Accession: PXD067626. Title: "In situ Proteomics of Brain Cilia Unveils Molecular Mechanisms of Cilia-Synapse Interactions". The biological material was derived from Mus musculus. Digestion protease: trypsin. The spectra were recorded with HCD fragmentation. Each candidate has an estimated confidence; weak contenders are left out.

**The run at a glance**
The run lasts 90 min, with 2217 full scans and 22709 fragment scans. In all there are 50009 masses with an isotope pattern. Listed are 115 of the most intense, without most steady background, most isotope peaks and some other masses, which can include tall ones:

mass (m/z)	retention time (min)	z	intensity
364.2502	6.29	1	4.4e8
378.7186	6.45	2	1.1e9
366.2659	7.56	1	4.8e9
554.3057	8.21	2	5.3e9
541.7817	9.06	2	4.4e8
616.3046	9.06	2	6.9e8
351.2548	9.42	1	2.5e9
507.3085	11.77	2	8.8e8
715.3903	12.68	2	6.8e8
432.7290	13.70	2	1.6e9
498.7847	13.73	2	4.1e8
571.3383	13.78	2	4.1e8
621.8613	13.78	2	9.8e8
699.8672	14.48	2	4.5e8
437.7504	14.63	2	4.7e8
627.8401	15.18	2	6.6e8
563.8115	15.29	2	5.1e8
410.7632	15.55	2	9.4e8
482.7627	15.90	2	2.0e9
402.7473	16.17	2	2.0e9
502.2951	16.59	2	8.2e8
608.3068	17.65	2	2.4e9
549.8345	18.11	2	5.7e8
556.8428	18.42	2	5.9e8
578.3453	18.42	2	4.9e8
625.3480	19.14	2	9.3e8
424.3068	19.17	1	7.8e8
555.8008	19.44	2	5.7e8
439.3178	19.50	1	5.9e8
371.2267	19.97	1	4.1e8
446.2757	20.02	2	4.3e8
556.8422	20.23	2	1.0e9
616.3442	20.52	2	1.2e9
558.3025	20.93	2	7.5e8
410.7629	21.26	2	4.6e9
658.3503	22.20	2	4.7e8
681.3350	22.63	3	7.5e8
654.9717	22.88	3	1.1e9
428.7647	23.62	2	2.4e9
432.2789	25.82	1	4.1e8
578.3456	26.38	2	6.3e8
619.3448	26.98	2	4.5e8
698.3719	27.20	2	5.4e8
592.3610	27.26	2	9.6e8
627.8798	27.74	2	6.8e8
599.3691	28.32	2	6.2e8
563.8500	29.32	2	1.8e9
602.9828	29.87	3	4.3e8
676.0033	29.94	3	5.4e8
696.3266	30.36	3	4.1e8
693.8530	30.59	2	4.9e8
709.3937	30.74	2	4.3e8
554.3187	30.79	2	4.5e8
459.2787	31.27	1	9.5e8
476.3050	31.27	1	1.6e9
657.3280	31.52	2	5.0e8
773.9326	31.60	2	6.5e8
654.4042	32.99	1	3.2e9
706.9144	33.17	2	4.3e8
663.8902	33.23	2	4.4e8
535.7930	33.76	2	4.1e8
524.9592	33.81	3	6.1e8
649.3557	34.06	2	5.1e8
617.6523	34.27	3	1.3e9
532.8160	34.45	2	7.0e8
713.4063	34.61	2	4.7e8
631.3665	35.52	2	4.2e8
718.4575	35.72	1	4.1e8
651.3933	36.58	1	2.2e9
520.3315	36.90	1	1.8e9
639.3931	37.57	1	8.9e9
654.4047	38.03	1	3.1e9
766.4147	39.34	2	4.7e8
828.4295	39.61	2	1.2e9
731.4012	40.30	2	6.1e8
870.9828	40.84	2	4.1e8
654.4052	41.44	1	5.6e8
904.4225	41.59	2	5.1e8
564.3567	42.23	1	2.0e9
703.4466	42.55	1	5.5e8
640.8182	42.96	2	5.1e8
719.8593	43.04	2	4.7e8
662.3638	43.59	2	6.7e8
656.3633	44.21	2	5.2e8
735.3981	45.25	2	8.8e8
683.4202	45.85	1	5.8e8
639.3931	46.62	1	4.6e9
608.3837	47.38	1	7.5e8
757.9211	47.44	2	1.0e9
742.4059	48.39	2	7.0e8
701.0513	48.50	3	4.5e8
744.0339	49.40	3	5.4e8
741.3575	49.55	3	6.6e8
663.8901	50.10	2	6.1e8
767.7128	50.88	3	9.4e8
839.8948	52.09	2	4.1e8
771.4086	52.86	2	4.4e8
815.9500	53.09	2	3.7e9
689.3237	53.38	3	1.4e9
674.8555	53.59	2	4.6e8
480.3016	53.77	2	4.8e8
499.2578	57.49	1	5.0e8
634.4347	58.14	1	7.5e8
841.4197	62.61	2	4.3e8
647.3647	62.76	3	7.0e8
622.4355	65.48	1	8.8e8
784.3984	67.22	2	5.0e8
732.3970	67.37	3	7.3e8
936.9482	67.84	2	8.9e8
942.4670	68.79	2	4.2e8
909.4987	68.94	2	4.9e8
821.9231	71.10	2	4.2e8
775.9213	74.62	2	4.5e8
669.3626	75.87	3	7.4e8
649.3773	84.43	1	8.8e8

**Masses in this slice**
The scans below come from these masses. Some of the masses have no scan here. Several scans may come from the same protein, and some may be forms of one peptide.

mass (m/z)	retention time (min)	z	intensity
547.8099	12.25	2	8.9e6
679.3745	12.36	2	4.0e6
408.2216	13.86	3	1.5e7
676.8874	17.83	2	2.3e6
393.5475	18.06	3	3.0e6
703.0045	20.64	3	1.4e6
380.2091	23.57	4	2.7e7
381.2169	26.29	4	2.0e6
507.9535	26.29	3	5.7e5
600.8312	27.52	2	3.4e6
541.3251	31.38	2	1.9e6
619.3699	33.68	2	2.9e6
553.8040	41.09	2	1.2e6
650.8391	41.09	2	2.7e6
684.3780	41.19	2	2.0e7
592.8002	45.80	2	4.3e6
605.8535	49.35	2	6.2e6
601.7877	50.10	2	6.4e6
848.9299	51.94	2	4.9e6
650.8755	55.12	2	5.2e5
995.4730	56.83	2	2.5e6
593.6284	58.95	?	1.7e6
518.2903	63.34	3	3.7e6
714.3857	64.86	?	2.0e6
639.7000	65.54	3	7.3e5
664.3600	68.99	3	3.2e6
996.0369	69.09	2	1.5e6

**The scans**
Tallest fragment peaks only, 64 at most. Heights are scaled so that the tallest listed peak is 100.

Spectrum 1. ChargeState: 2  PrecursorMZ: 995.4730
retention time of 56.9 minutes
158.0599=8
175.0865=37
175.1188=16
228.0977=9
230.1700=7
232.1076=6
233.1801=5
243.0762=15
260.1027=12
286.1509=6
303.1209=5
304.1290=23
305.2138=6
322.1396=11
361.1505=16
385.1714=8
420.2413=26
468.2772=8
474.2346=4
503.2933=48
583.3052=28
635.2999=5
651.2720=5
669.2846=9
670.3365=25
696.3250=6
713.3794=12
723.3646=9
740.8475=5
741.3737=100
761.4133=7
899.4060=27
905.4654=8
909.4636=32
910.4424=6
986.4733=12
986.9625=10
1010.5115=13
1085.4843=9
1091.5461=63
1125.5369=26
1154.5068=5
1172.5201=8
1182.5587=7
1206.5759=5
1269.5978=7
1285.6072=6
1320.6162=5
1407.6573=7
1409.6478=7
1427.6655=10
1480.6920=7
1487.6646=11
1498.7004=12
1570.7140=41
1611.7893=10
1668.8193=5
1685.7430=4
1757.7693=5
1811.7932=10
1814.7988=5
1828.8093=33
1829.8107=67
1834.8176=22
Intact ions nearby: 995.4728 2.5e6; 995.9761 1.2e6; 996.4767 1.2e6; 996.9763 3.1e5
What it could be:
#1 (tmtpro)-DYSNDWSLSDTVQR	0.99
From: Spermatogenesis-defective protein 39 homolog (Vipas39, Q8BGQ1)
Ions assigned:
175.1188	y1
286.1509	y2-NH3
305.2138	tag ion
420.2413	b1
474.2346	internal WSLS
503.2933	y4
583.3052	b2
670.3365	b3
899.4060	b5
905.4654	y8
986.4733	prec-H2O 2+
986.9625	prec-NH3 2+
1085.4843	b6
1091.5461	y9
1154.5068	b7-H2O
1172.5201	b7
1206.5759	y10
1285.6072	b8
1320.6162	y11
1407.6573	y12
1487.6646	b10
1570.7140	y13

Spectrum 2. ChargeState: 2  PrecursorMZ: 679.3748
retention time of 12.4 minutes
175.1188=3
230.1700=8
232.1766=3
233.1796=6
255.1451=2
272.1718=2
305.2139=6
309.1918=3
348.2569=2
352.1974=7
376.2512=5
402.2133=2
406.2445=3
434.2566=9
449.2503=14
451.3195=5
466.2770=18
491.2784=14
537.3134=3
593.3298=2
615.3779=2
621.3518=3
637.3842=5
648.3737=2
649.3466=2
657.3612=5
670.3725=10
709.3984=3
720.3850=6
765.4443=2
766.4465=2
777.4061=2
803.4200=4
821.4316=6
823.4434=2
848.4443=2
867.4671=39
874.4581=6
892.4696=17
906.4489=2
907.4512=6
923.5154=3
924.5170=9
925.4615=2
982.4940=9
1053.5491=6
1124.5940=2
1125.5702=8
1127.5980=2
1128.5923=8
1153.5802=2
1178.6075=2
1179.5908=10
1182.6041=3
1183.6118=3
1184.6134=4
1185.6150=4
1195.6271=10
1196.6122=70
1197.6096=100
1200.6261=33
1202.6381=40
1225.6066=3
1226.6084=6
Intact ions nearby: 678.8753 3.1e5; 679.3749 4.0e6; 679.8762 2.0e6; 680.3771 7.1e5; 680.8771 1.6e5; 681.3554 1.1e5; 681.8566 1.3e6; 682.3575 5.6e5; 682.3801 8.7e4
What it could be:
#1 (tmtpro)-ADGTATAPPPR	0.99
From: E3 ubiquitin-protein ligase HUWE1 (Huwe1, Q7TMY8)
Ions assigned:
175.1188	y1
255.1451	y2-NH3
272.1718	y2
305.2139	tag ion
348.2569	a1
352.1974	y3-NH3
376.2512	b1
449.2503	y4-NH3
466.2770	y4
491.2784	b2
537.3134	y5
621.3518	a4
649.3466	b4
670.3725	prec-H2O 2+
709.3984	y7
720.3850	b5
803.4200	b6-H2O
821.4316	b6
867.4671	y9
874.4581	b7-H2O
892.4696	b7
982.4940	y10

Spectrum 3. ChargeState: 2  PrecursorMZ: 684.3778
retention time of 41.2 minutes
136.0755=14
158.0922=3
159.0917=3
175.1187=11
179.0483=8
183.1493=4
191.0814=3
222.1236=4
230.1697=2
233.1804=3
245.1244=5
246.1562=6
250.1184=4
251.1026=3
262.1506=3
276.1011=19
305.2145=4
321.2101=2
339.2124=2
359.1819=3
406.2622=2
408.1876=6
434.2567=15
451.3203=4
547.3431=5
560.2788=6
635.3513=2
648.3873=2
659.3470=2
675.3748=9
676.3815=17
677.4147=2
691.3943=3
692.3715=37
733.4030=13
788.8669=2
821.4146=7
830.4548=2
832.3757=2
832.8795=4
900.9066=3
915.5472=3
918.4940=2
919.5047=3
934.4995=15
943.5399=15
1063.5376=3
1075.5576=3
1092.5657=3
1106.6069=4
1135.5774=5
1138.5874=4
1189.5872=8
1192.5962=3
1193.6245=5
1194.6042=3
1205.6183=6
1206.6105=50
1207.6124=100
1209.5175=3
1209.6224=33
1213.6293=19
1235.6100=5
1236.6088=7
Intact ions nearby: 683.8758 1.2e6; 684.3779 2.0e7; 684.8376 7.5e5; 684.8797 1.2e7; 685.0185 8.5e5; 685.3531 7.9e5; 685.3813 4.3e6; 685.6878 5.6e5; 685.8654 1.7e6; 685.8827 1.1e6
What it could be:
#1 (tmtpro)-ELEGPIYSR	0.99
From: SLIT-ROBO Rho GTPase-activating protein 2 (Srgap2, Q91Z67)
Ions assigned:
136.0755	imm Y
158.0922	y1-NH3
175.1187	y1
245.1244	y2-NH3
262.1506	y2
305.2145	tag ion
406.2622	a1
408.1876	y3-NH3
434.2567	b1
547.3431	b2
635.3513	y5
648.3873	a3
675.3748	prec-H2O 2+
676.3815	b3
692.3715	y6
733.4030	b4
821.4146	y7
830.4548	b5
915.5472	a6
934.4995	y8
943.5399	b6
1106.6069	b7
1193.6245	b8

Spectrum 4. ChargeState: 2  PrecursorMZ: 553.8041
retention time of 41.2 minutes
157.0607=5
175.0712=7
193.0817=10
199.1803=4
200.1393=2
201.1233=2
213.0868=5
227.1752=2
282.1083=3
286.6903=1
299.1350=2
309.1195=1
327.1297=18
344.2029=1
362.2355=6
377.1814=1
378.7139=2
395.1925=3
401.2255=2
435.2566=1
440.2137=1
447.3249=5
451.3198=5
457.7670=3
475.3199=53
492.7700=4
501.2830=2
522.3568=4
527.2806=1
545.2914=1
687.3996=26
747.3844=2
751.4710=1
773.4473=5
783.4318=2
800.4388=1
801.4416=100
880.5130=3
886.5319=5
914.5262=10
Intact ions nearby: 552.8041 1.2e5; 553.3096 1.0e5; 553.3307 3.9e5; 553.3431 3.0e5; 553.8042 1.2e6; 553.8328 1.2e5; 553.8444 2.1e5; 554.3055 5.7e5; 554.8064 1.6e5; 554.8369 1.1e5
What it could be:
#1 (tmtpro)-GLPDNISS	0.99
From: UTP--glucose-1-phosphate uridylyltransferase (Ugp2, Q91ZJ5)
Ions assigned:
175.0712	y2-H2O
193.0817	y2
201.1233	internal IS
213.0868	internal PD
327.1297	internal PDN
362.2355	b1
440.2137	internal LPDN
447.3249	a2
475.3199	b2
545.2914	prec-NH3 2+
687.3996	b4
773.4473	a5
783.4318	b5-H2O
801.4416	b5
886.5319	a6
914.5262	b6

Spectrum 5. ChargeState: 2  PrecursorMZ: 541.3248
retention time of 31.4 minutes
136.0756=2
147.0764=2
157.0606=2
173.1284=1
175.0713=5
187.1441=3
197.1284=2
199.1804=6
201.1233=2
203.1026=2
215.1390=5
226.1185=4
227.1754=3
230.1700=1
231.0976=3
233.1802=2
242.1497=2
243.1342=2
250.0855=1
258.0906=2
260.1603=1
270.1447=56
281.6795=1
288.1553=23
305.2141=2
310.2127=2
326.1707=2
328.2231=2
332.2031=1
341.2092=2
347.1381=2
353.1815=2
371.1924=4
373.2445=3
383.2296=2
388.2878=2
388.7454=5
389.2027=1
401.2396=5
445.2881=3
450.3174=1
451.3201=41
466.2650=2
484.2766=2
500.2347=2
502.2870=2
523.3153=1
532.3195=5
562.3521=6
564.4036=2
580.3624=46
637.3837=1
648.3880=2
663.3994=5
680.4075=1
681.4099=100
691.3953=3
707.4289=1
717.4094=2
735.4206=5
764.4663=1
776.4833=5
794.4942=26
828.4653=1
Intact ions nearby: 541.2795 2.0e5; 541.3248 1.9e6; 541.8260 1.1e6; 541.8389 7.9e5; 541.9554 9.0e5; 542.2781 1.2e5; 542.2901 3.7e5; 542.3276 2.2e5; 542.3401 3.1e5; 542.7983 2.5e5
What it could be:
#1 SSLLTEK(tmtpro)	0.90
#2 SSILTEK(tmtpro)	0.05
The I/L forms fit the peaks equally well.
From: E3 ubiquitin-protein ligase HUWE1 (Huwe1, Q7TMY8) (or a close relative)
Ions assigned under the best match:
147.0764	a2
157.0606	b2-H2O
173.1284	internal SL-CO
175.0713	b2
187.1441	internal LT-CO
197.1284	internal LT-H2O
199.1804	internal LL-CO
201.1233	internal SL
203.1026	internal TE-CO
215.1390	internal LT
227.1754	internal LL
231.0976	internal TE
260.1603	a3
270.1447	b3-H2O
288.1553	b3
305.2141	tag ion
310.2127	internal LLT-H2O
328.2231	internal LLT
373.2445	a4
383.2296	b4-H2O
388.7454	y4-H2O 2+
401.2396	b4
445.2881	y5-H2O 2+
451.3201	y1
484.2766	b5-H2O
502.2870	b5
532.3195	prec-H2O 2+
562.3521	y2-H2O
580.3624	y2
663.3994	y3-H2O
681.4099	y3
776.4833	y4-H2O
794.4942	y4

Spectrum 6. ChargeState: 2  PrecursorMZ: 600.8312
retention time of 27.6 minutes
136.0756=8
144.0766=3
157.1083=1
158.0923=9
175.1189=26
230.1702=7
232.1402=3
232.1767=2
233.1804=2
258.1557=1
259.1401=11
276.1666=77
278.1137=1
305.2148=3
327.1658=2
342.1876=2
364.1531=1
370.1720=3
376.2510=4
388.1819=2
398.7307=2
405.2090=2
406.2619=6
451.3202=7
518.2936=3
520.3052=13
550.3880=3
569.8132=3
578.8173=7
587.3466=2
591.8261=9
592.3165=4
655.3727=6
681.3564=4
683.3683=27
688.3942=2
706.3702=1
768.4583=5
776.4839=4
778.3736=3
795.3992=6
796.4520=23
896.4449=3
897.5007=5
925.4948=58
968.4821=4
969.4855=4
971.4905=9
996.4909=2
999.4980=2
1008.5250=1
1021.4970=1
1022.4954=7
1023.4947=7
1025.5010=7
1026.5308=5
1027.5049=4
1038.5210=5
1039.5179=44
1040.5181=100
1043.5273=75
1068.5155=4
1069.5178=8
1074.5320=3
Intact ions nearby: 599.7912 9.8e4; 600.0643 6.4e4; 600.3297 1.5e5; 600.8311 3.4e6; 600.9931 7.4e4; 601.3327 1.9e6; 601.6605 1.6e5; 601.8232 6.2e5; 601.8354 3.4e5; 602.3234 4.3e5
What it could be:
#1 (tmtpro)-TNYLETR	0.99
From: LETM1 domain-containing protein 1 (Letmd1, Q924L1)
Ions assigned:
136.0756	imm Y
157.1083	y1-H2O
158.0923	y1-NH3
175.1189	y1
258.1557	y2-H2O
259.1401	y2-NH3
276.1666	y2
278.1137	internal NY
305.2148	tag ion
388.1819	y3-NH3
405.2090	y3
406.2619	b1
518.2936	y4
520.3052	b2
591.8261	prec-H2O 2+
592.3165	prec-NH3 2+
655.3727	a3
681.3564	y5
683.3683	b3
768.4583	a4
778.3736	y6-NH3
795.3992	y6
796.4520	b4
897.5007	a5
925.4948	b5
1008.5250	b6-H2O

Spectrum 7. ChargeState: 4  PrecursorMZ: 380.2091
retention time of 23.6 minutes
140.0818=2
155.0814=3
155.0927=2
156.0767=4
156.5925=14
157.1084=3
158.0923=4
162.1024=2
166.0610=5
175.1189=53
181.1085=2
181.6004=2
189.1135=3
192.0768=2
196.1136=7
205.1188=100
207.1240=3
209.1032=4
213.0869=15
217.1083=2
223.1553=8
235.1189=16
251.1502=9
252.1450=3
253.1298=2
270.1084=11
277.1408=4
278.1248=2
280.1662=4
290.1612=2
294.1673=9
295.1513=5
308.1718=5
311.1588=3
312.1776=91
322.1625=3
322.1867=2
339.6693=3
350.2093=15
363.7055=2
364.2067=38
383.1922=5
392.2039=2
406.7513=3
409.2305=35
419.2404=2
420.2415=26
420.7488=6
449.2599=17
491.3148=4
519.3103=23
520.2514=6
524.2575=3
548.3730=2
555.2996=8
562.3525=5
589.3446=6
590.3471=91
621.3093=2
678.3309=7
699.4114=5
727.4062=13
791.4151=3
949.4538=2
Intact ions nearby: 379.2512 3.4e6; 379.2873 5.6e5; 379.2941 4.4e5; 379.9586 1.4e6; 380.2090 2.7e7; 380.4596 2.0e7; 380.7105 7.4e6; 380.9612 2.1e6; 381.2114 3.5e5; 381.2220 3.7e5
What it could be:
#1 (tmtpro)-DVAHLGPDPHR	0.99
From: Dihydropyrimidinase-related protein 2 (Dpysl2, A0AAQ4VMY7)
Ions assigned:
155.0814	internal GP
156.5925	y2 2+
157.1084	y1-H2O
158.0923	y1-NH3
175.1189	y1
181.1085	internal AH-CO
205.1188	y3 2+
207.1240	internal PH-CO
209.1032	internal AH
213.0869	internal PD
223.1553	internal HL-CO
235.1189	internal PH
251.1502	internal HL
270.1084	internal GPD
294.1673	y2-H2O
295.1513	y2-NH3
308.1718	internal VAH
311.1588	y5 2+
312.1776	y2
322.1867	internal AHL
339.6693	y6 2+
364.2067	b4 2+
383.1922	internal LGPD
392.2039	y3-NH3
409.2305	y3
420.2415	b1
420.7488	b5 2+
449.2599	b6 2+
491.3148	a2
519.3103	b2
524.2575	y4
555.2996	b8 2+
562.3525	a3
590.3471	b3
621.3093	y5
678.3309	y6
699.4114	a4
727.4062	b4
791.4151	y7

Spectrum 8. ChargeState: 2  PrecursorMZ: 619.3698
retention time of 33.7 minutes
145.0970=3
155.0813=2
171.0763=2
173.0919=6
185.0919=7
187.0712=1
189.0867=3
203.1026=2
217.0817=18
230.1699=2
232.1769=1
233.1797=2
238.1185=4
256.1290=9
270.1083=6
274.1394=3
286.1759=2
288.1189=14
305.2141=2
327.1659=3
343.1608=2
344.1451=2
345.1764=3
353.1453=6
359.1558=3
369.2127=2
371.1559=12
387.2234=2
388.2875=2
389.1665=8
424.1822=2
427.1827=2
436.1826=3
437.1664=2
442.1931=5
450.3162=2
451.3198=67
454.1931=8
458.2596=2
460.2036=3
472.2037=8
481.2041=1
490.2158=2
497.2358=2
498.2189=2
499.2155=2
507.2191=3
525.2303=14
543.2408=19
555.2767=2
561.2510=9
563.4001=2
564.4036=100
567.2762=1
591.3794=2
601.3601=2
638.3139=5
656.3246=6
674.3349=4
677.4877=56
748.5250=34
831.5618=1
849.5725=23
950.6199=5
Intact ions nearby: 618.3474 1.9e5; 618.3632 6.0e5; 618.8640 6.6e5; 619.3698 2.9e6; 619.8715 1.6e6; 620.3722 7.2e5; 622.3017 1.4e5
What it could be:
#1 TDATTAIIK(tmtpro)	0.99
From: E3 ubiquitin-protein ligase HUWE1 (Huwe1, Q7TMY8)
Ions assigned:
145.0970	internal AT-CO
155.0813	internal AT-H2O
173.0919	internal AT
185.0919	internal TT-H2O
187.0712	internal DA
189.0867	a2
203.1026	internal TT
217.0817	b2
256.1290	internal ATT-H2O
270.1083	b3-H2O
274.1394	internal ATT
286.1759	internal TAI
288.1189	b3
305.2141	tag ion
345.1764	internal ATTA
371.1559	b4-H2O
387.2234	internal TTAI
389.1665	b4
451.3198	y1
472.2037	b5-H2O
490.2158	b5
543.2408	b6-H2O
561.2510	b6
564.4036	y2
656.3246	b7-H2O
674.3349	b7
677.4877	y3
748.5250	y4
831.5618	y5-H2O
849.5725	y5
950.6199	y6

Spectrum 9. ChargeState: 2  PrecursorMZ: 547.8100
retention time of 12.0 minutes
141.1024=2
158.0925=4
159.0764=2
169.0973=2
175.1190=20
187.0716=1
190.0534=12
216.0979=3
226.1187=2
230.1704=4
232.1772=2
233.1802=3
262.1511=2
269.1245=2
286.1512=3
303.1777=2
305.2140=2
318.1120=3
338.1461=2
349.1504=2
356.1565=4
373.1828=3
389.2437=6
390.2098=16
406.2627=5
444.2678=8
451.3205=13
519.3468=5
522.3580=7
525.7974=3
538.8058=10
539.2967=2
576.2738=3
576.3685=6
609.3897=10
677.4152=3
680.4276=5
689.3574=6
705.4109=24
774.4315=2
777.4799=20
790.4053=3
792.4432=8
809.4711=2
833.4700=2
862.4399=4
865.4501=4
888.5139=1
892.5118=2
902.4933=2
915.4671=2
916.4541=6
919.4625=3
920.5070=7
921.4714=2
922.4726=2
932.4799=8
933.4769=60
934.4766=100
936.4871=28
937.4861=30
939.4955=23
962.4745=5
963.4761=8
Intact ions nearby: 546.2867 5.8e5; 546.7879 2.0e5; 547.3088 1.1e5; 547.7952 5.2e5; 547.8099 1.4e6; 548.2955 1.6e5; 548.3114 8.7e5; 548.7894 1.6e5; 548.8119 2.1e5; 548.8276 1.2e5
What it could be:
#1 (tmtpro)-TLGESQR	0.99
From: SLIT-ROBO Rho GTPase-activating protein 2 (Srgap2, Q91Z67)
Ions assigned:
158.0925	y1-NH3
175.1190	y1
286.1512	y2-NH3
303.1777	y2
305.2140	tag ion
373.1828	y3-NH3
390.2098	y3
406.2627	b1
519.3468	b2
538.8058	prec-H2O 2+
539.2967	prec-NH3 2+
576.2738	y5
576.3685	b3
677.4152	a4
689.3574	y6
705.4109	b4
774.4315	b5-H2O
792.4432	b5
892.5118	a6
902.4933	b6-H2O
920.5070	b6

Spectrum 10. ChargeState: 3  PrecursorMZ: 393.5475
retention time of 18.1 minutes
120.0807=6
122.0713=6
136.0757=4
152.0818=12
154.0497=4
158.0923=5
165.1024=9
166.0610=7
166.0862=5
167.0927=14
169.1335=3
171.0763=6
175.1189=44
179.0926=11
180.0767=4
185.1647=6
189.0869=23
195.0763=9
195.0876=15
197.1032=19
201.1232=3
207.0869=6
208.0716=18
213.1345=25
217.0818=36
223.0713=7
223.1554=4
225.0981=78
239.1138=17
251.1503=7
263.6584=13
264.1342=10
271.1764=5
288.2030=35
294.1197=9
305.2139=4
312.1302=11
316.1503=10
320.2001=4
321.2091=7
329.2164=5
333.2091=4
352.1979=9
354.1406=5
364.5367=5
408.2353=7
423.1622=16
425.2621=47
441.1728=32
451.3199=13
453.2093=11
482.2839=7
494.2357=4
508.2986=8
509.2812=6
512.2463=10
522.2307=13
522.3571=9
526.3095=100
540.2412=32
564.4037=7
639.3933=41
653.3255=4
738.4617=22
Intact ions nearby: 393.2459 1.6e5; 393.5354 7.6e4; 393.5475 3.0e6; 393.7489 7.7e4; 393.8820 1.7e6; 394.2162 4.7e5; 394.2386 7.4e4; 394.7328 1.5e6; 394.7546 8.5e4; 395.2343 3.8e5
What it could be:
#1 SHSEVITHLR	0.99
From: LETM1 domain-containing protein 1 (Letmd1, Q924L1)
Ions assigned:
158.0923	y1-NH3
175.1189	y1
189.0869	internal SE-CO
197.1032	a2
207.0869	b2-H2O
213.1345	y3 2+
217.0818	internal SE
223.1554	internal HL-CO
225.0981	b2
239.1138	internal TH
251.1503	internal HL
263.6584	y4 2+
271.1764	y2-NH3
288.2030	y2
294.1197	b3-H2O
312.1302	b3
316.1503	internal SEV
320.2001	y5 2+
352.1979	internal ITH
354.1406	internal HSE
364.5367	y9 3+
408.2353	y3-NH3
423.1622	b4-H2O
425.2621	y3
441.1728	b4
453.2093	internal HSEV
508.2986	y4-H2O
509.2812	y4-NH3
512.2463	a5
522.2307	b5-H2O
526.3095	y4
540.2412	b5
639.3933	y5
653.3255	b6
738.4617	y6

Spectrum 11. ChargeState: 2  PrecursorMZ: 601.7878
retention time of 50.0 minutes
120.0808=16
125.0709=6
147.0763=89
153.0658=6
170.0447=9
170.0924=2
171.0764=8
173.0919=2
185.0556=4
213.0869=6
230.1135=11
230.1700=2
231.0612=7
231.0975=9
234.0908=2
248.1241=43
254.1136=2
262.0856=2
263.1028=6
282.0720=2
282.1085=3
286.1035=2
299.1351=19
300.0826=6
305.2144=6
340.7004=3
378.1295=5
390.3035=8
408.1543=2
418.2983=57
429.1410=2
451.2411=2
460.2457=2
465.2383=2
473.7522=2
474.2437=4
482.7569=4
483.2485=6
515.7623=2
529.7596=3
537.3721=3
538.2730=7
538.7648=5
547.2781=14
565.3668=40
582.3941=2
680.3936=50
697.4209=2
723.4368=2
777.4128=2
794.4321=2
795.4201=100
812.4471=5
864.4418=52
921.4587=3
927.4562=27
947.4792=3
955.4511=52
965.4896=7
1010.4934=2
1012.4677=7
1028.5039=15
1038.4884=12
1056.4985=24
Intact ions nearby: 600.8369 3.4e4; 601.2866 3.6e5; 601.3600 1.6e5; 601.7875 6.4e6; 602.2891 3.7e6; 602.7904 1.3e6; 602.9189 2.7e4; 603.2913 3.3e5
What it could be:
#1 (tmtpro)-LFDDC(cam)TQ	0.99
From: Serine/threonine-protein phosphatase 2A 56 kDa regulatory subunit (Ppp2r5d, Q7TNL5)
Ions assigned:
120.0808	imm F
147.0763	y1
230.1135	y2-H2O
231.0612	internal DD
231.0975	y2-NH3
234.0908	internal C(cam)T-CO
248.1241	y2
262.0856	internal C(cam)T
263.1028	internal FD
305.2144	tag ion
378.1295	internal FDD
390.3035	a1
408.1543	y3
418.2983	b1
537.3721	a2
565.3668	b2
680.3936	b3
777.4128	b4-H2O
795.4201	b4
927.4562	a5
955.4511	b5
1028.5039	a6
1038.4884	b6-H2O
1056.4985	b6

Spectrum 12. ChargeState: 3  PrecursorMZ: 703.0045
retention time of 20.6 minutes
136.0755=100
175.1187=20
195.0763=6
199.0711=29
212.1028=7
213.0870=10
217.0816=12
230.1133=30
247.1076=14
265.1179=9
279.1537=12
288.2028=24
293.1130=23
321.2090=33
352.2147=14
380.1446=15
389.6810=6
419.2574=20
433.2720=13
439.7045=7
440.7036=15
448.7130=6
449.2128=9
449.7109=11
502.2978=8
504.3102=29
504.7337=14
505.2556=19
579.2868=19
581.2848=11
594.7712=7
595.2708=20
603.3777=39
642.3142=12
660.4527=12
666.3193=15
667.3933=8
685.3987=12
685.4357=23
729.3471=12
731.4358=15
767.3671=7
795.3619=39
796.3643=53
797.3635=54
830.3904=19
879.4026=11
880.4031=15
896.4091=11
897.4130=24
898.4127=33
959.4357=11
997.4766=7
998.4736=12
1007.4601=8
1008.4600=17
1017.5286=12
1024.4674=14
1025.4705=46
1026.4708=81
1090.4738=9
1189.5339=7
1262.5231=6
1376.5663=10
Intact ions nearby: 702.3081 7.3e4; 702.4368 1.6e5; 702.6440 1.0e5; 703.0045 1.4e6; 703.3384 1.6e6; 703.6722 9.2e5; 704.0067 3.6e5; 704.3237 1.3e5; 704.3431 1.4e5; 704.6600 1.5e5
What it could be:
#1 (tmtpro)-QAVQNGDMETSHGIC(cam)R	0.99
From: Importin-13 (Ipo13, Q8K0C1)
Ions assigned:
175.1187	y1
433.2720	b1
504.3102	b2
505.2556	y4
603.3777	b3
642.3142	y5
729.3471	y6
731.4358	b4
830.3904	y7
959.4357	y8
1017.5286	b7
1090.4738	y9
1262.5231	y11
1376.5663	y12

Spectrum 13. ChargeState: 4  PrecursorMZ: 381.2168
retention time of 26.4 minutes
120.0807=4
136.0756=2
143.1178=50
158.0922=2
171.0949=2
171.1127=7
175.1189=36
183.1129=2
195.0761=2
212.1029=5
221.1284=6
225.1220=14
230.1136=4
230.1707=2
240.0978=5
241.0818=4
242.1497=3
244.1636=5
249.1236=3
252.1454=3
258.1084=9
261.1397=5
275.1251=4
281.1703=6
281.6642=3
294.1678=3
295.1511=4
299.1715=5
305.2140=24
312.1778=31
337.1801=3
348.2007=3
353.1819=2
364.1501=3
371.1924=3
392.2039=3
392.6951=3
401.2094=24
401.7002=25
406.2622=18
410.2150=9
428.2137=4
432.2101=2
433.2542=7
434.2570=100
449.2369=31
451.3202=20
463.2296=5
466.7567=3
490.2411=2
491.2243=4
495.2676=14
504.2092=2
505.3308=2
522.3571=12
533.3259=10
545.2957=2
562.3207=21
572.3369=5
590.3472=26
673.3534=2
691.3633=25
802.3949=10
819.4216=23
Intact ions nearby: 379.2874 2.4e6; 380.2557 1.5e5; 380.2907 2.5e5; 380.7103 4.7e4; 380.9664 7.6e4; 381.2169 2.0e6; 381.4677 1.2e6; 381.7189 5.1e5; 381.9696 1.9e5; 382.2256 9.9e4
What it could be:
#1 (tmtpro)-EVGIQEIHHR	0.99
From: Elongator complex protein 3 (Elp3, Q9CZX0)
Ions assigned:
143.1178	internal GI-CO
158.0922	y1-NH3
171.1127	internal GI
175.1189	y1
225.1220	y3 2+
230.1136	internal QE-CO
240.0978	internal QE-H2O
242.1497	internal IQ
258.1084	internal QE
275.1251	internal HH
281.6642	y4 2+
294.1678	y2-H2O
295.1511	y2-NH3
299.1715	internal GIQ
305.2140	tag ion
312.1778	y2
337.1801	y5-H2O 2+
353.1819	internal IQE-H2O
371.1924	internal IQE
401.2094	y6-H2O 2+
401.7002	y6-NH3 2+
406.2622	a1
410.2150	y6 2+
428.2137	internal GIQE
432.2101	y3-NH3
434.2570	b1
449.2369	y3
466.7567	y7 2+
495.2676	y8 2+
505.3308	a2
533.3259	b2
545.2957	y4-NH3
562.3207	y4
572.3369	b3-H2O
590.3472	b3
673.3534	y5-H2O
691.3633	y5
802.3949	y6-NH3
819.4216	y6

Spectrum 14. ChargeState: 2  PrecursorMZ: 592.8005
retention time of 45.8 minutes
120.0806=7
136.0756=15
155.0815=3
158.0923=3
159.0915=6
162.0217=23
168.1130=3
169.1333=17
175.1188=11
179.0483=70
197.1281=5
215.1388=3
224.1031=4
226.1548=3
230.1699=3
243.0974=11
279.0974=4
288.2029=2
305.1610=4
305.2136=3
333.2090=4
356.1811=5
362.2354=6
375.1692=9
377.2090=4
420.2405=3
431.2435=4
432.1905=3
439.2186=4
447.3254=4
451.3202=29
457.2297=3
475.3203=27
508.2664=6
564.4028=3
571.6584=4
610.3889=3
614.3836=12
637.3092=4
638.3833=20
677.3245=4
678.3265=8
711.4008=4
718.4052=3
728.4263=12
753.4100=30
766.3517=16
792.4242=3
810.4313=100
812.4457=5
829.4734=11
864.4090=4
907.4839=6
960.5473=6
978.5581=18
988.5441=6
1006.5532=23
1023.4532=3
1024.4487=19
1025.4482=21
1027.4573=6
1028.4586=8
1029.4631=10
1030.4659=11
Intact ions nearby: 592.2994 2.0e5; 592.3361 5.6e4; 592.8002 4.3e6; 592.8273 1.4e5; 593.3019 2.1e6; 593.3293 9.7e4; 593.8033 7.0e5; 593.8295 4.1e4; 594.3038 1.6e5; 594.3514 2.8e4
What it could be:
#1 (tmtpro)-GLYDGPVC(cam)	0.99
From: Dihydropyrimidinase-related protein 2 (Dpysl2, A0AAQ4VMY7)
Ions assigned:
136.0756	imm Y
155.0815	internal GP
169.1333	internal PV-CO
179.0483	y1
197.1281	internal PV
279.0974	internal YD
305.2136	tag ion
362.2354	b1
375.1692	y3
432.1905	y4
447.3254	a2
475.3203	b2
610.3889	a3
638.3833	b3
753.4100	b4
792.4242	b5-H2O
810.4313	b5
907.4839	b6
978.5581	a7
988.5441	b7-H2O
1006.5532	b7

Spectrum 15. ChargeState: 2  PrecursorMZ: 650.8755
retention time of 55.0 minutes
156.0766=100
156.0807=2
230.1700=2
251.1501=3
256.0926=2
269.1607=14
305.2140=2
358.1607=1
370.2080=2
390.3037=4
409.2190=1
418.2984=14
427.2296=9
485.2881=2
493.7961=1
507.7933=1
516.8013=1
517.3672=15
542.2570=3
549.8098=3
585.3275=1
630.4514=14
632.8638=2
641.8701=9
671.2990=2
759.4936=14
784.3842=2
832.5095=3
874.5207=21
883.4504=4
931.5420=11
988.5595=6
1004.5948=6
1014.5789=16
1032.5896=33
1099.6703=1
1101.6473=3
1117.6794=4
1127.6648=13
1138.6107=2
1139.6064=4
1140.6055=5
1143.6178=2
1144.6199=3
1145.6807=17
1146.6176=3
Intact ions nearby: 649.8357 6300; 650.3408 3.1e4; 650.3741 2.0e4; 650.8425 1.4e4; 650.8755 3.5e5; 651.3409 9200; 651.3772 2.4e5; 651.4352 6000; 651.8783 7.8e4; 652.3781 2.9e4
What it could be:
#1 (tmtpro)-IVLEDGTLH	0.99
From: Dihydropyrimidinase-related protein 2 (Dpysl2, A0AAQ4VMY7)
Ions assigned:
156.0766	y1
251.1501	y2-H2O
269.1607	y2
305.2140	tag ion
358.1607	internal LED
370.2080	y3
390.3037	a1
409.2190	y4-H2O
418.2984	b1
427.2296	y4
517.3672	b2
542.2570	y5
630.4514	b3
641.8701	prec-H2O 2+
671.2990	y6
759.4936	b4
784.3842	y7
874.5207	b5
883.4504	y8
931.5420	b6
1004.5948	a7
1014.5789	b7-H2O
1032.5896	b7
1117.6794	a8
1127.6648	b8-H2O
1145.6807	b8

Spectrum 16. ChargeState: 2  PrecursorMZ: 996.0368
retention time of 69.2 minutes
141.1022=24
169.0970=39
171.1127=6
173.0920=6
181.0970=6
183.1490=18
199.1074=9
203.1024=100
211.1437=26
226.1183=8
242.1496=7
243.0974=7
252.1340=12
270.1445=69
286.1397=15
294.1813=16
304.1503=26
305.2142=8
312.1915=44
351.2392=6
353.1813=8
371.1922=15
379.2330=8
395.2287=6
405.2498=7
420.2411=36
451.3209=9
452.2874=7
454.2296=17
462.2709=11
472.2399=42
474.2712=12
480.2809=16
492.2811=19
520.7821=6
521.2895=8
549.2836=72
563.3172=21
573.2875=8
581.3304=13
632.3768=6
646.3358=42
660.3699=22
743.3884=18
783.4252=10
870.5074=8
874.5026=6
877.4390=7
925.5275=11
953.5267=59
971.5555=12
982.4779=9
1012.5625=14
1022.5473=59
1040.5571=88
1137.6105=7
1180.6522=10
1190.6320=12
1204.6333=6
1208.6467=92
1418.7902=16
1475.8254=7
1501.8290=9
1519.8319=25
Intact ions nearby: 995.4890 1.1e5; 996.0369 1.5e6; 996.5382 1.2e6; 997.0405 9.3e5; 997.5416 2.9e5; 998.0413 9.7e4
What it could be:
#1 (tmtpro)-DEPPPLSPAPLTPATPS	0.99
From: E3 ubiquitin-protein ligase HUWE1 (Huwe1, Q7TMY8)
Ions assigned:
141.1022	internal PA-CO
169.0970	internal PA
171.1127	internal TP-CO
173.0920	internal AT
181.0970	internal TP-H2O
183.1490	internal PL-CO
199.1074	internal TP
203.1024	y2
211.1437	internal PL
252.1340	internal TPA-H2O
270.1445	internal TPA
286.1397	y3-H2O
294.1813	internal PLT-H2O
304.1503	y3
305.2142	tag ion
312.1915	internal PLT
353.1813	internal SPAP
371.1922	internal TPAT
379.2330	internal PAPL
395.2287	internal PPLS
405.2498	internal PPPL
420.2411	b1
454.2296	y5-H2O
472.2399	y5
480.2809	internal PAPLT
492.2811	internal PPPLS
521.2895	a2
549.2836	b2
563.3172	internal PPLSPA
573.2875	y6
581.3304	internal PLTPAT
646.3358	b3
743.3884	b4
783.4252	y8
925.5275	a6
953.5267	b6
1012.5625	a7
1022.5473	b7-H2O
1040.5571	b7
1137.6105	b8
1180.6522	a9
1190.6320	b9-H2O
1208.6467	b9
1418.7902	b11
1501.8290	b12-H2O
1519.8319	b12

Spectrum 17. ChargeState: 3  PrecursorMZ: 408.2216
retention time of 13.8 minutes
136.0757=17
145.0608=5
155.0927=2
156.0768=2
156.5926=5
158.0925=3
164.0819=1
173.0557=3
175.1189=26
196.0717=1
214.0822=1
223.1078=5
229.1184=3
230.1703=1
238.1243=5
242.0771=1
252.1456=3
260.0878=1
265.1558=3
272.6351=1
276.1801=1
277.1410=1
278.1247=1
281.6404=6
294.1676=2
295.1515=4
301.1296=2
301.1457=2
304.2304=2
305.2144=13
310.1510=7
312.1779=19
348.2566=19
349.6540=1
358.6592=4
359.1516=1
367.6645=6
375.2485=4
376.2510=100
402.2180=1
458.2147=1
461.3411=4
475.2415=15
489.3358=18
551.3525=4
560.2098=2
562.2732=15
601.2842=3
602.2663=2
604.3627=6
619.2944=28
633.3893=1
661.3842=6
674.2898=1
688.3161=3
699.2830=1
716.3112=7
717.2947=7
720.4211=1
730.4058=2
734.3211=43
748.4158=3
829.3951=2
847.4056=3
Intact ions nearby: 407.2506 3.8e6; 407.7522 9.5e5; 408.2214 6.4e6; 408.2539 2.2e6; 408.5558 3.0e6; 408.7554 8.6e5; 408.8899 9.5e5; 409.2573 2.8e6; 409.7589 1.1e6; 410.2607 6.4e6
What it could be:
#1 (tmtpro)-AIN(deam)GSYHR	0.99
From: LETM1 domain-containing protein 1 (Letmd1, Q924L1)
Ions assigned:
136.0757	imm Y
145.0608	internal GS
156.5926	y2 2+
158.0925	y1-NH3
173.0557	internal N(deam)G
175.1189	y1
229.1184	internal IN(deam)
238.1243	y3 2+
242.0771	internal N(deam)GS-H2O
260.0878	internal N(deam)GS
272.6351	y4-H2O 2+
281.6404	y4 2+
294.1676	y2-H2O
295.1515	y2-NH3
301.1296	internal YH
301.1457	y5-H2O 2+
305.2144	tag ion
310.1510	y5 2+
312.1779	y2
348.2566	a1
358.6592	y6-H2O 2+
359.1516	y6-NH3 2+
367.6645	y6 2+
376.2510	b1
402.2180	prec-H2O 3+
458.2147	y3-NH3
461.3411	a2
475.2415	y3
489.3358	b2
562.2732	y4
601.2842	y5-H2O
602.2663	y5-NH3
604.3627	b3
619.2944	y5
633.3893	a4
661.3842	b4
716.3112	y6-H2O
717.2947	y6-NH3
720.4211	a5
730.4058	b5-H2O
734.3211	y6
748.4158	b5
829.3951	y7-H2O
847.4056	y7

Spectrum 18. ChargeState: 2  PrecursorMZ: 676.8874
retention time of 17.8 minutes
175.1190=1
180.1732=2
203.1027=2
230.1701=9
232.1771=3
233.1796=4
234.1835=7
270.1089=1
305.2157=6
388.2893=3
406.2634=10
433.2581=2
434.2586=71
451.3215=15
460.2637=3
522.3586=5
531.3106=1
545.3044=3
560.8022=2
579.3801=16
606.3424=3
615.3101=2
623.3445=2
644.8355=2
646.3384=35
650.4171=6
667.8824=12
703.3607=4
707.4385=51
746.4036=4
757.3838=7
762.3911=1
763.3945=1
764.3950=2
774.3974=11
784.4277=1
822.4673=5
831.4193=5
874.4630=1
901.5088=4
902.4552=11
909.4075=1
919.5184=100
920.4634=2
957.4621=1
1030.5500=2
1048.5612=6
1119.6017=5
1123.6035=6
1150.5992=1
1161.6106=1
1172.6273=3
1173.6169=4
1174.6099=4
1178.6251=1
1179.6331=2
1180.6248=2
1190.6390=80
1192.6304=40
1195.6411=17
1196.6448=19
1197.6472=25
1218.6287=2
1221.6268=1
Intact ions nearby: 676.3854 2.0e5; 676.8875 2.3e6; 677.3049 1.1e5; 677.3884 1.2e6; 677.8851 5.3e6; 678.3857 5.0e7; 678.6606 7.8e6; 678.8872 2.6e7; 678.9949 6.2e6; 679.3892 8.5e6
What it could be:
#1 (tmtpro)-EPDGAGAK(tmtpro)	0.99
From: Diacylglycerol kinase zeta (Dgkz, Q80UP3)
Ions assigned:
270.1089	internal PDG
305.2157	tag ion
406.2634	a1
434.2586	b1
451.3215	y1
460.2637	y7 2+
522.3586	y2
531.3106	b2
579.3801	y3
646.3384	b3
650.4171	y4
667.8824	prec-H2O 2+
703.3607	b4
707.4385	y5
746.4036	a5
774.3974	b5
822.4673	y6
831.4193	b6
874.4630	a7
901.5088	y7-H2O
902.4552	b7
919.5184	y7

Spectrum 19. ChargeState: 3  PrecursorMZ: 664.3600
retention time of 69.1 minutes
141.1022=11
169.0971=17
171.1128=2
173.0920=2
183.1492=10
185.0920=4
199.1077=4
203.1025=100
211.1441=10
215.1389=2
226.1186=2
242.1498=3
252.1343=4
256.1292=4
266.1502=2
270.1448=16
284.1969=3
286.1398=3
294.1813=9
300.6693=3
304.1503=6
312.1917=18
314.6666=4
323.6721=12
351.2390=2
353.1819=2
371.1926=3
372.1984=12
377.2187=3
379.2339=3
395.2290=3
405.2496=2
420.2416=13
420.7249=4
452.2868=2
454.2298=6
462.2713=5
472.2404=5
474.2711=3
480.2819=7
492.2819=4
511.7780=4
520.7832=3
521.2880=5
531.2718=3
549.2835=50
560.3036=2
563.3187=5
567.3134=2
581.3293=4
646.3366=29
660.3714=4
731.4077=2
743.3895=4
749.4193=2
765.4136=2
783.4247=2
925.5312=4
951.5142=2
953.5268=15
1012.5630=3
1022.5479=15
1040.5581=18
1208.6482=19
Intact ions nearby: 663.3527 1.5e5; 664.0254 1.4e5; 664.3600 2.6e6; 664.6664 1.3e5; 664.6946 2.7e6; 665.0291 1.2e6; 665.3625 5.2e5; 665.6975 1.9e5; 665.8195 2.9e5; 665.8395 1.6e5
Same neutral mass as scan 16, at another charge and at about the same time. Shared peaks include that scan's b4, b6, b7, b9, y2, y3, y5 and y8.
What it could be:
#1 (tmtpro)-DEPPPLSPAPLTPATPS	0.99
From: E3 ubiquitin-protein ligase HUWE1 (Huwe1, Q7TMY8)
Ions assigned:
141.1022	internal PA-CO
169.0971	internal PA
171.1128	internal TP-CO
173.0920	internal AT
183.1492	internal PL-CO
185.0920	y2-H2O
199.1077	internal TP
203.1025	y2
211.1441	internal PL
215.1389	internal LT
252.1343	internal TPA-H2O
256.1292	internal SPA
266.1502	internal PAP
270.1448	internal TPA
286.1398	y3-H2O
294.1813	internal PLT-H2O
304.1503	y3
312.1917	internal PLT
353.1819	internal SPAP
371.1926	internal TPAT
379.2339	internal PAPL
395.2290	internal PPLS
405.2496	internal PPPL
420.2416	b1
454.2298	y5-H2O
472.2404	y5
480.2819	internal PAPLT
492.2819	internal PPPLS
521.2880	a2
531.2718	b2-H2O
549.2835	b2
563.3187	internal PPLSPA
581.3293	internal PLTPAT
646.3366	b3
743.3895	b4
765.4136	y8-H2O
783.4247	y8
925.5312	a6
951.5142	y10
953.5268	b6
1012.5630	a7
1022.5479	b7-H2O
1040.5581	b7
1208.6482	b9

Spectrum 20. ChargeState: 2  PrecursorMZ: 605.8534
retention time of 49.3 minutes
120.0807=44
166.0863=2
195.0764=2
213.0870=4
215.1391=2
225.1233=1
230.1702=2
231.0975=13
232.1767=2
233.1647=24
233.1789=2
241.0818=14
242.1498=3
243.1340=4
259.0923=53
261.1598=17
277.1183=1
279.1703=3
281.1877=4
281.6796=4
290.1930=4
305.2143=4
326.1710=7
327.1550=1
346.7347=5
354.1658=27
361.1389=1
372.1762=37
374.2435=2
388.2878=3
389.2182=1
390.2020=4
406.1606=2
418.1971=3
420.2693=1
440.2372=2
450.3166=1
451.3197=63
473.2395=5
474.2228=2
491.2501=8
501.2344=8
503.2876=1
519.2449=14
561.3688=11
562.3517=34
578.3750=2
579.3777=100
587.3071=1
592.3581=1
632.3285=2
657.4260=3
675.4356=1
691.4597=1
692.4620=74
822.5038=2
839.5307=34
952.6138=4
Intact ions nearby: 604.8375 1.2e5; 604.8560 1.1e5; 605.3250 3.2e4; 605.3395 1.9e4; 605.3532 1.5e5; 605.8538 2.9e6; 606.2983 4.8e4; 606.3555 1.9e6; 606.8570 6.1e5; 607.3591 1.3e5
What it could be:
#1 EELFIQK(tmtpro)	0.98
From: Serine/threonine-protein phosphatase 2A 56 kDa regulatory subunit (Ppp2r5d, Q7TNL5)
Ions assigned:
120.0807	imm F
215.1391	internal EL-CO
225.1233	internal EL-H2O
231.0975	a2
233.1647	internal LF-CO
241.0818	b2-H2O
242.1498	internal IQ
243.1340	internal EL
259.0923	b2
261.1598	internal LF
305.2143	tag ion
354.1658	b3-H2O
372.1762	b3
374.2435	internal LFI
389.2182	internal FIQ
390.2020	internal ELF
420.2693	y4 2+
451.3197	y1
491.2501	a4
501.2344	b4-H2O
503.2876	internal ELFI
519.2449	b4
561.3688	y2-H2O
562.3517	y2-NH3
579.3777	y2
632.3285	b5
675.4356	y3-NH3
692.4620	y3
822.5038	y4-NH3
839.5307	y4
952.6138	y5

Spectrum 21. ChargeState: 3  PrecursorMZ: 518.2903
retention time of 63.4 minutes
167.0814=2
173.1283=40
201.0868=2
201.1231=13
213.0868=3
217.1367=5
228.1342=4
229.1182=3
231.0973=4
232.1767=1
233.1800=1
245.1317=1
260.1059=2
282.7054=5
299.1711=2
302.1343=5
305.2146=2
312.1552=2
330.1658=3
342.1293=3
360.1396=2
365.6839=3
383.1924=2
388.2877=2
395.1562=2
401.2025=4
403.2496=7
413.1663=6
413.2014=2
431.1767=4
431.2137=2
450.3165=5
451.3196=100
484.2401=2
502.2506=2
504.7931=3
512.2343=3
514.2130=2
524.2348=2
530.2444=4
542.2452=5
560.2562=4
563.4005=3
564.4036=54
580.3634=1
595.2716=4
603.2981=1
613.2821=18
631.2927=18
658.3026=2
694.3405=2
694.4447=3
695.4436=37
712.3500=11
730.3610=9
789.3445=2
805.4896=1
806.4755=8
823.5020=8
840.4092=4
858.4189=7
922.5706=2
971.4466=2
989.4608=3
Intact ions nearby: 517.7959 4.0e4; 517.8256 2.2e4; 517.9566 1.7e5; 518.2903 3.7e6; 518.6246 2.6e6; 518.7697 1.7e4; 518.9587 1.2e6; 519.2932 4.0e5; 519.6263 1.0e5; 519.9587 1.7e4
What it could be:
#1 TVETEAVQMLK(tmtpro)	0.99
From: Serine/threonine-protein phosphatase 2A 56 kDa regulatory subunit (Ppp2r5d, Q7TNL5)
Ions assigned:
173.1283	a2
201.0868	internal EA
201.1231	b2
213.0868	internal ET-H2O
217.1367	internal ML-CO
228.1342	internal VQ
229.1182	internal VE
231.0973	internal ET
245.1317	internal ML
260.1059	internal QM
282.7054	y2 2+
299.1711	internal AVQ
302.1343	internal TEA
305.2146	tag ion
312.1552	b3-H2O
330.1658	b3
342.1293	internal ETE-H2O
360.1396	internal ETE
401.2025	internal TEAV
413.2014	b4-H2O
431.1767	internal ETEA
431.2137	b4
451.3196	y1
542.2452	b5-H2O
560.2562	b5
564.4036	y2
603.2981	a6
613.2821	b6-H2O
631.2927	b6
695.4436	y3
712.3500	b7-H2O
730.3610	b7
805.4896	y4-H2O
806.4755	y4-NH3
823.5020	y4
840.4092	b8-H2O
858.4189	b8
922.5706	y5
971.4466	b9-H2O
989.4608	b9

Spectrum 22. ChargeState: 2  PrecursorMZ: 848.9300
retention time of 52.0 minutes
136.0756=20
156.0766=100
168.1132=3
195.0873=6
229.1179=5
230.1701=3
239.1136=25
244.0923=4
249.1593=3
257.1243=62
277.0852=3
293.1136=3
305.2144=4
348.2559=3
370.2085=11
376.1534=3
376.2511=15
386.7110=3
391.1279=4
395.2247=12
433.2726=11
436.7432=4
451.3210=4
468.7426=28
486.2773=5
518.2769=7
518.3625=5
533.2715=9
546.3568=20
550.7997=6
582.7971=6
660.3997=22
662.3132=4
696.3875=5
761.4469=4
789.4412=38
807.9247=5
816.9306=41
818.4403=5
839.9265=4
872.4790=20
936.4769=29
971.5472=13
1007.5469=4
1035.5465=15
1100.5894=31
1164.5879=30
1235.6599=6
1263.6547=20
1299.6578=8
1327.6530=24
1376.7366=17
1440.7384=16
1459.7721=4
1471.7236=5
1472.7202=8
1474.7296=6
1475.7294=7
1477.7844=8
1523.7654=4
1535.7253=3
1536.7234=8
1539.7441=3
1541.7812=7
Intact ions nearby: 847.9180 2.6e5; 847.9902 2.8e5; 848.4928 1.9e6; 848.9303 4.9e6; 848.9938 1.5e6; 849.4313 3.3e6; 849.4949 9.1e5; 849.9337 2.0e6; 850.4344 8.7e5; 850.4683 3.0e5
What it could be:
#1 (tmtpro)-AGLNEM(ox)VEYITH	0.99
From: Serine/threonine-protein phosphatase 2A 56 kDa regulatory subunit (Ppp2r5d, Q7TNL5)
Ions assigned:
136.0756	imm Y
156.0766	y1
229.1179	internal VE
239.1136	y2-H2O
244.0923	internal NE
257.1243	y2
277.0852	internal EM(ox)
293.1136	internal EY
305.2144	tag ion
348.2559	a1
370.2085	y3
376.1534	internal EM(ox)V
376.2511	b1
391.1279	internal NEM(ox)
433.2726	b2
518.3625	a3
533.2715	y4
546.3568	b3
660.3997	b4
662.3132	y5
761.4469	a5
789.4412	b5
816.9306	prec-CH4SO 2+
839.9265	prec-H2O 2+
872.4790	b6-CH4SO
936.4769	b6
971.5472	b7-CH4SO
1007.5469	a7
1035.5465	b7
1100.5894	b8-CH4SO
1164.5879	b8
1263.6547	b9-CH4SO
1299.6578	a9
1327.6530	b9
1376.7366	b10-CH4SO
1440.7384	b10
1477.7844	b11-CH4SO
1523.7654	b11-H2O
1541.7812	b11

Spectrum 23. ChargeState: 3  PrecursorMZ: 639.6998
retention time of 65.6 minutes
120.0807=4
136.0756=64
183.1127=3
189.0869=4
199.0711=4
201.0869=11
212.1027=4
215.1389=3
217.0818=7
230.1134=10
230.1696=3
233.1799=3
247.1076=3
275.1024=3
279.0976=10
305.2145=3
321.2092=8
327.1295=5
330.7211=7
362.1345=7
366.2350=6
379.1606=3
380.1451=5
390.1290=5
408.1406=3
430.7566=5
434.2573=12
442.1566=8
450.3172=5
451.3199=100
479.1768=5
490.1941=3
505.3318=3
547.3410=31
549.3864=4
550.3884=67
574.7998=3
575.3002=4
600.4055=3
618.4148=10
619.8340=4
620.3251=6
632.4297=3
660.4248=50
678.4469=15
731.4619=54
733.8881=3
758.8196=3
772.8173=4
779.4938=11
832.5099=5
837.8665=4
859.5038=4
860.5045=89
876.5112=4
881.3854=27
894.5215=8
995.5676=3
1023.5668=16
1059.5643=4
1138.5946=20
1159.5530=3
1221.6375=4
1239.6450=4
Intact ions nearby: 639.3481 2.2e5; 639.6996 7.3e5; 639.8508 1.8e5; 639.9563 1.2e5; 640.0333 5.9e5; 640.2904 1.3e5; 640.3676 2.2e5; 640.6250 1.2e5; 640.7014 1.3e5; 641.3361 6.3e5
What it could be:
#1 (tmtpro)-EIIAEYDTQVK(tmtpro)	0.99
From: SLIT-ROBO Rho GTPase-activating protein 2 (Srgap2, Q91Z67)
Ions assigned:
136.0756	imm Y
189.0869	internal DT-CO
199.0711	internal DT-H2O
201.0869	internal AE
212.1027	internal TQ-H2O
217.0818	internal DT
230.1134	internal TQ
279.0976	internal YD
305.2145	tag ion
362.1345	internal YDT-H2O
380.1451	internal YDT
390.1290	internal EYD-H2O
408.1406	internal EYD
434.2573	b1
451.3199	y1
479.1768	internal AEYD
547.3410	b2
550.3884	y2
620.3251	y8-H2O 2+
632.4297	a3
660.4248	b3
678.4469	y3
731.4619	b4
779.4938	y4
832.5099	a5
860.5045	b5
876.5112	y5-H2O
894.5215	y5
995.5676	a6
1023.5668	b6
1138.5946	b7
1221.6375	b8-H2O
1239.6450	b8

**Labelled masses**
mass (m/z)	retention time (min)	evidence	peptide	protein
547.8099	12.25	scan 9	(tmtpro)-TLGESQR	Srgap2
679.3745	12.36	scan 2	(tmtpro)-ADGTATAPPPR	Huwe1
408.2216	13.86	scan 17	(tmtpro)-AIN(deam)GSYHR	Letmd1
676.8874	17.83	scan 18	(tmtpro)-EPDGAGAK(tmtpro)	Dgkz
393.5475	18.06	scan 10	SHSEVITHLR	Letmd1
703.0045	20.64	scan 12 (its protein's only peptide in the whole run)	(tmtpro)-QAVQNGDMETSHGIC(cam)R	Ipo13 (rests on one peptide)
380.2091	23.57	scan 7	(tmtpro)-DVAHLGPDPHR	Dpysl2
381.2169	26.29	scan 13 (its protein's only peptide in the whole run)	(tmtpro)-EVGIQEIHHR	Elp3 (rests on one peptide)
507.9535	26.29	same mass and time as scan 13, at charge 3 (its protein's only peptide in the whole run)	(tmtpro)-EVGIQEIHHR	Elp3 (rests on one peptide)
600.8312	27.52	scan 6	(tmtpro)-TNYLETR	Letmd1
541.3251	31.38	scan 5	SSLLTEK(tmtpro)	Huwe1 (or a close relative)
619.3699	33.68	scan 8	TDATTAIIK(tmtpro)	Huwe1
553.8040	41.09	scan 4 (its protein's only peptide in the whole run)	(tmtpro)-GLPDNISS	Ugp2 (rests on one peptide)
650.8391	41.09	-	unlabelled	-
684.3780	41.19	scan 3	(tmtpro)-ELEGPIYSR	Srgap2
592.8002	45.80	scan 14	(tmtpro)-GLYDGPVC(cam)	Dpysl2
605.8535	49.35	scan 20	EELFIQK(tmtpro)	Ppp2r5d
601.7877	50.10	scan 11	(tmtpro)-LFDDC(cam)TQ	Ppp2r5d
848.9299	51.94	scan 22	(tmtpro)-AGLNEM(ox)VEYITH	Ppp2r5d
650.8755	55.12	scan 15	(tmtpro)-IVLEDGTLH	Dpysl2
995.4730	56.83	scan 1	(tmtpro)-DYSNDWSLSDTVQR	Vipas39
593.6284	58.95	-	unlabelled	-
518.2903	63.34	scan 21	TVETEAVQMLK(tmtpro)	Ppp2r5d
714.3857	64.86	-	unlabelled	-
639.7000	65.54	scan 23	(tmtpro)-EIIAEYDTQVK(tmtpro)	Srgap2
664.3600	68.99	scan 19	(tmtpro)-DEPPPLSPAPLTPATPS	Huwe1
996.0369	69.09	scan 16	(tmtpro)-DEPPPLSPAPLTPATPS	Huwe1

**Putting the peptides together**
- Scans 2, 5, 8, 16 and 19: 4 peptides of E3 ubiquitin-protein ligase HUWE1 (Huwe1, Q7TMY8). These scans cover residues 675-683, 707-717, 3447-3453 and 3916-3932 of its 4377 residues. 1 of the peptides could also come from a close relative.
- Scans 3, 9 and 23: 3 peptides of SLIT-ROBO Rho GTPase-activating protein 2 (Srgap2, Q91Z67). These scans cover residues 12-22, 477-483 and 684-692 of its 1071 residues.
- Scans 6, 10 and 17: 3 peptides of LETM1 domain-containing protein 1 (Letmd1, Q924L1). These scans cover residues 66-73, 190-199 and 353-359 of its 360 residues.
- Scans 7, 14 and 15: 3 peptides of Dihydropyrimidinase-related protein 2 (Dpysl2, A0AAQ4VMY7). These scans cover residues 70-80, 553-561 and 598-605 of its 673 residues.
- Scans 11, 20, 21 and 22: 4 peptides of Serine/threonine-protein phosphatase 2A 56 kDa regulatory subunit (Ppp2r5d, Q7TNL5). These scans cover residues 108-114, 140-151, 473-479 and 543-553 of its 595 residues.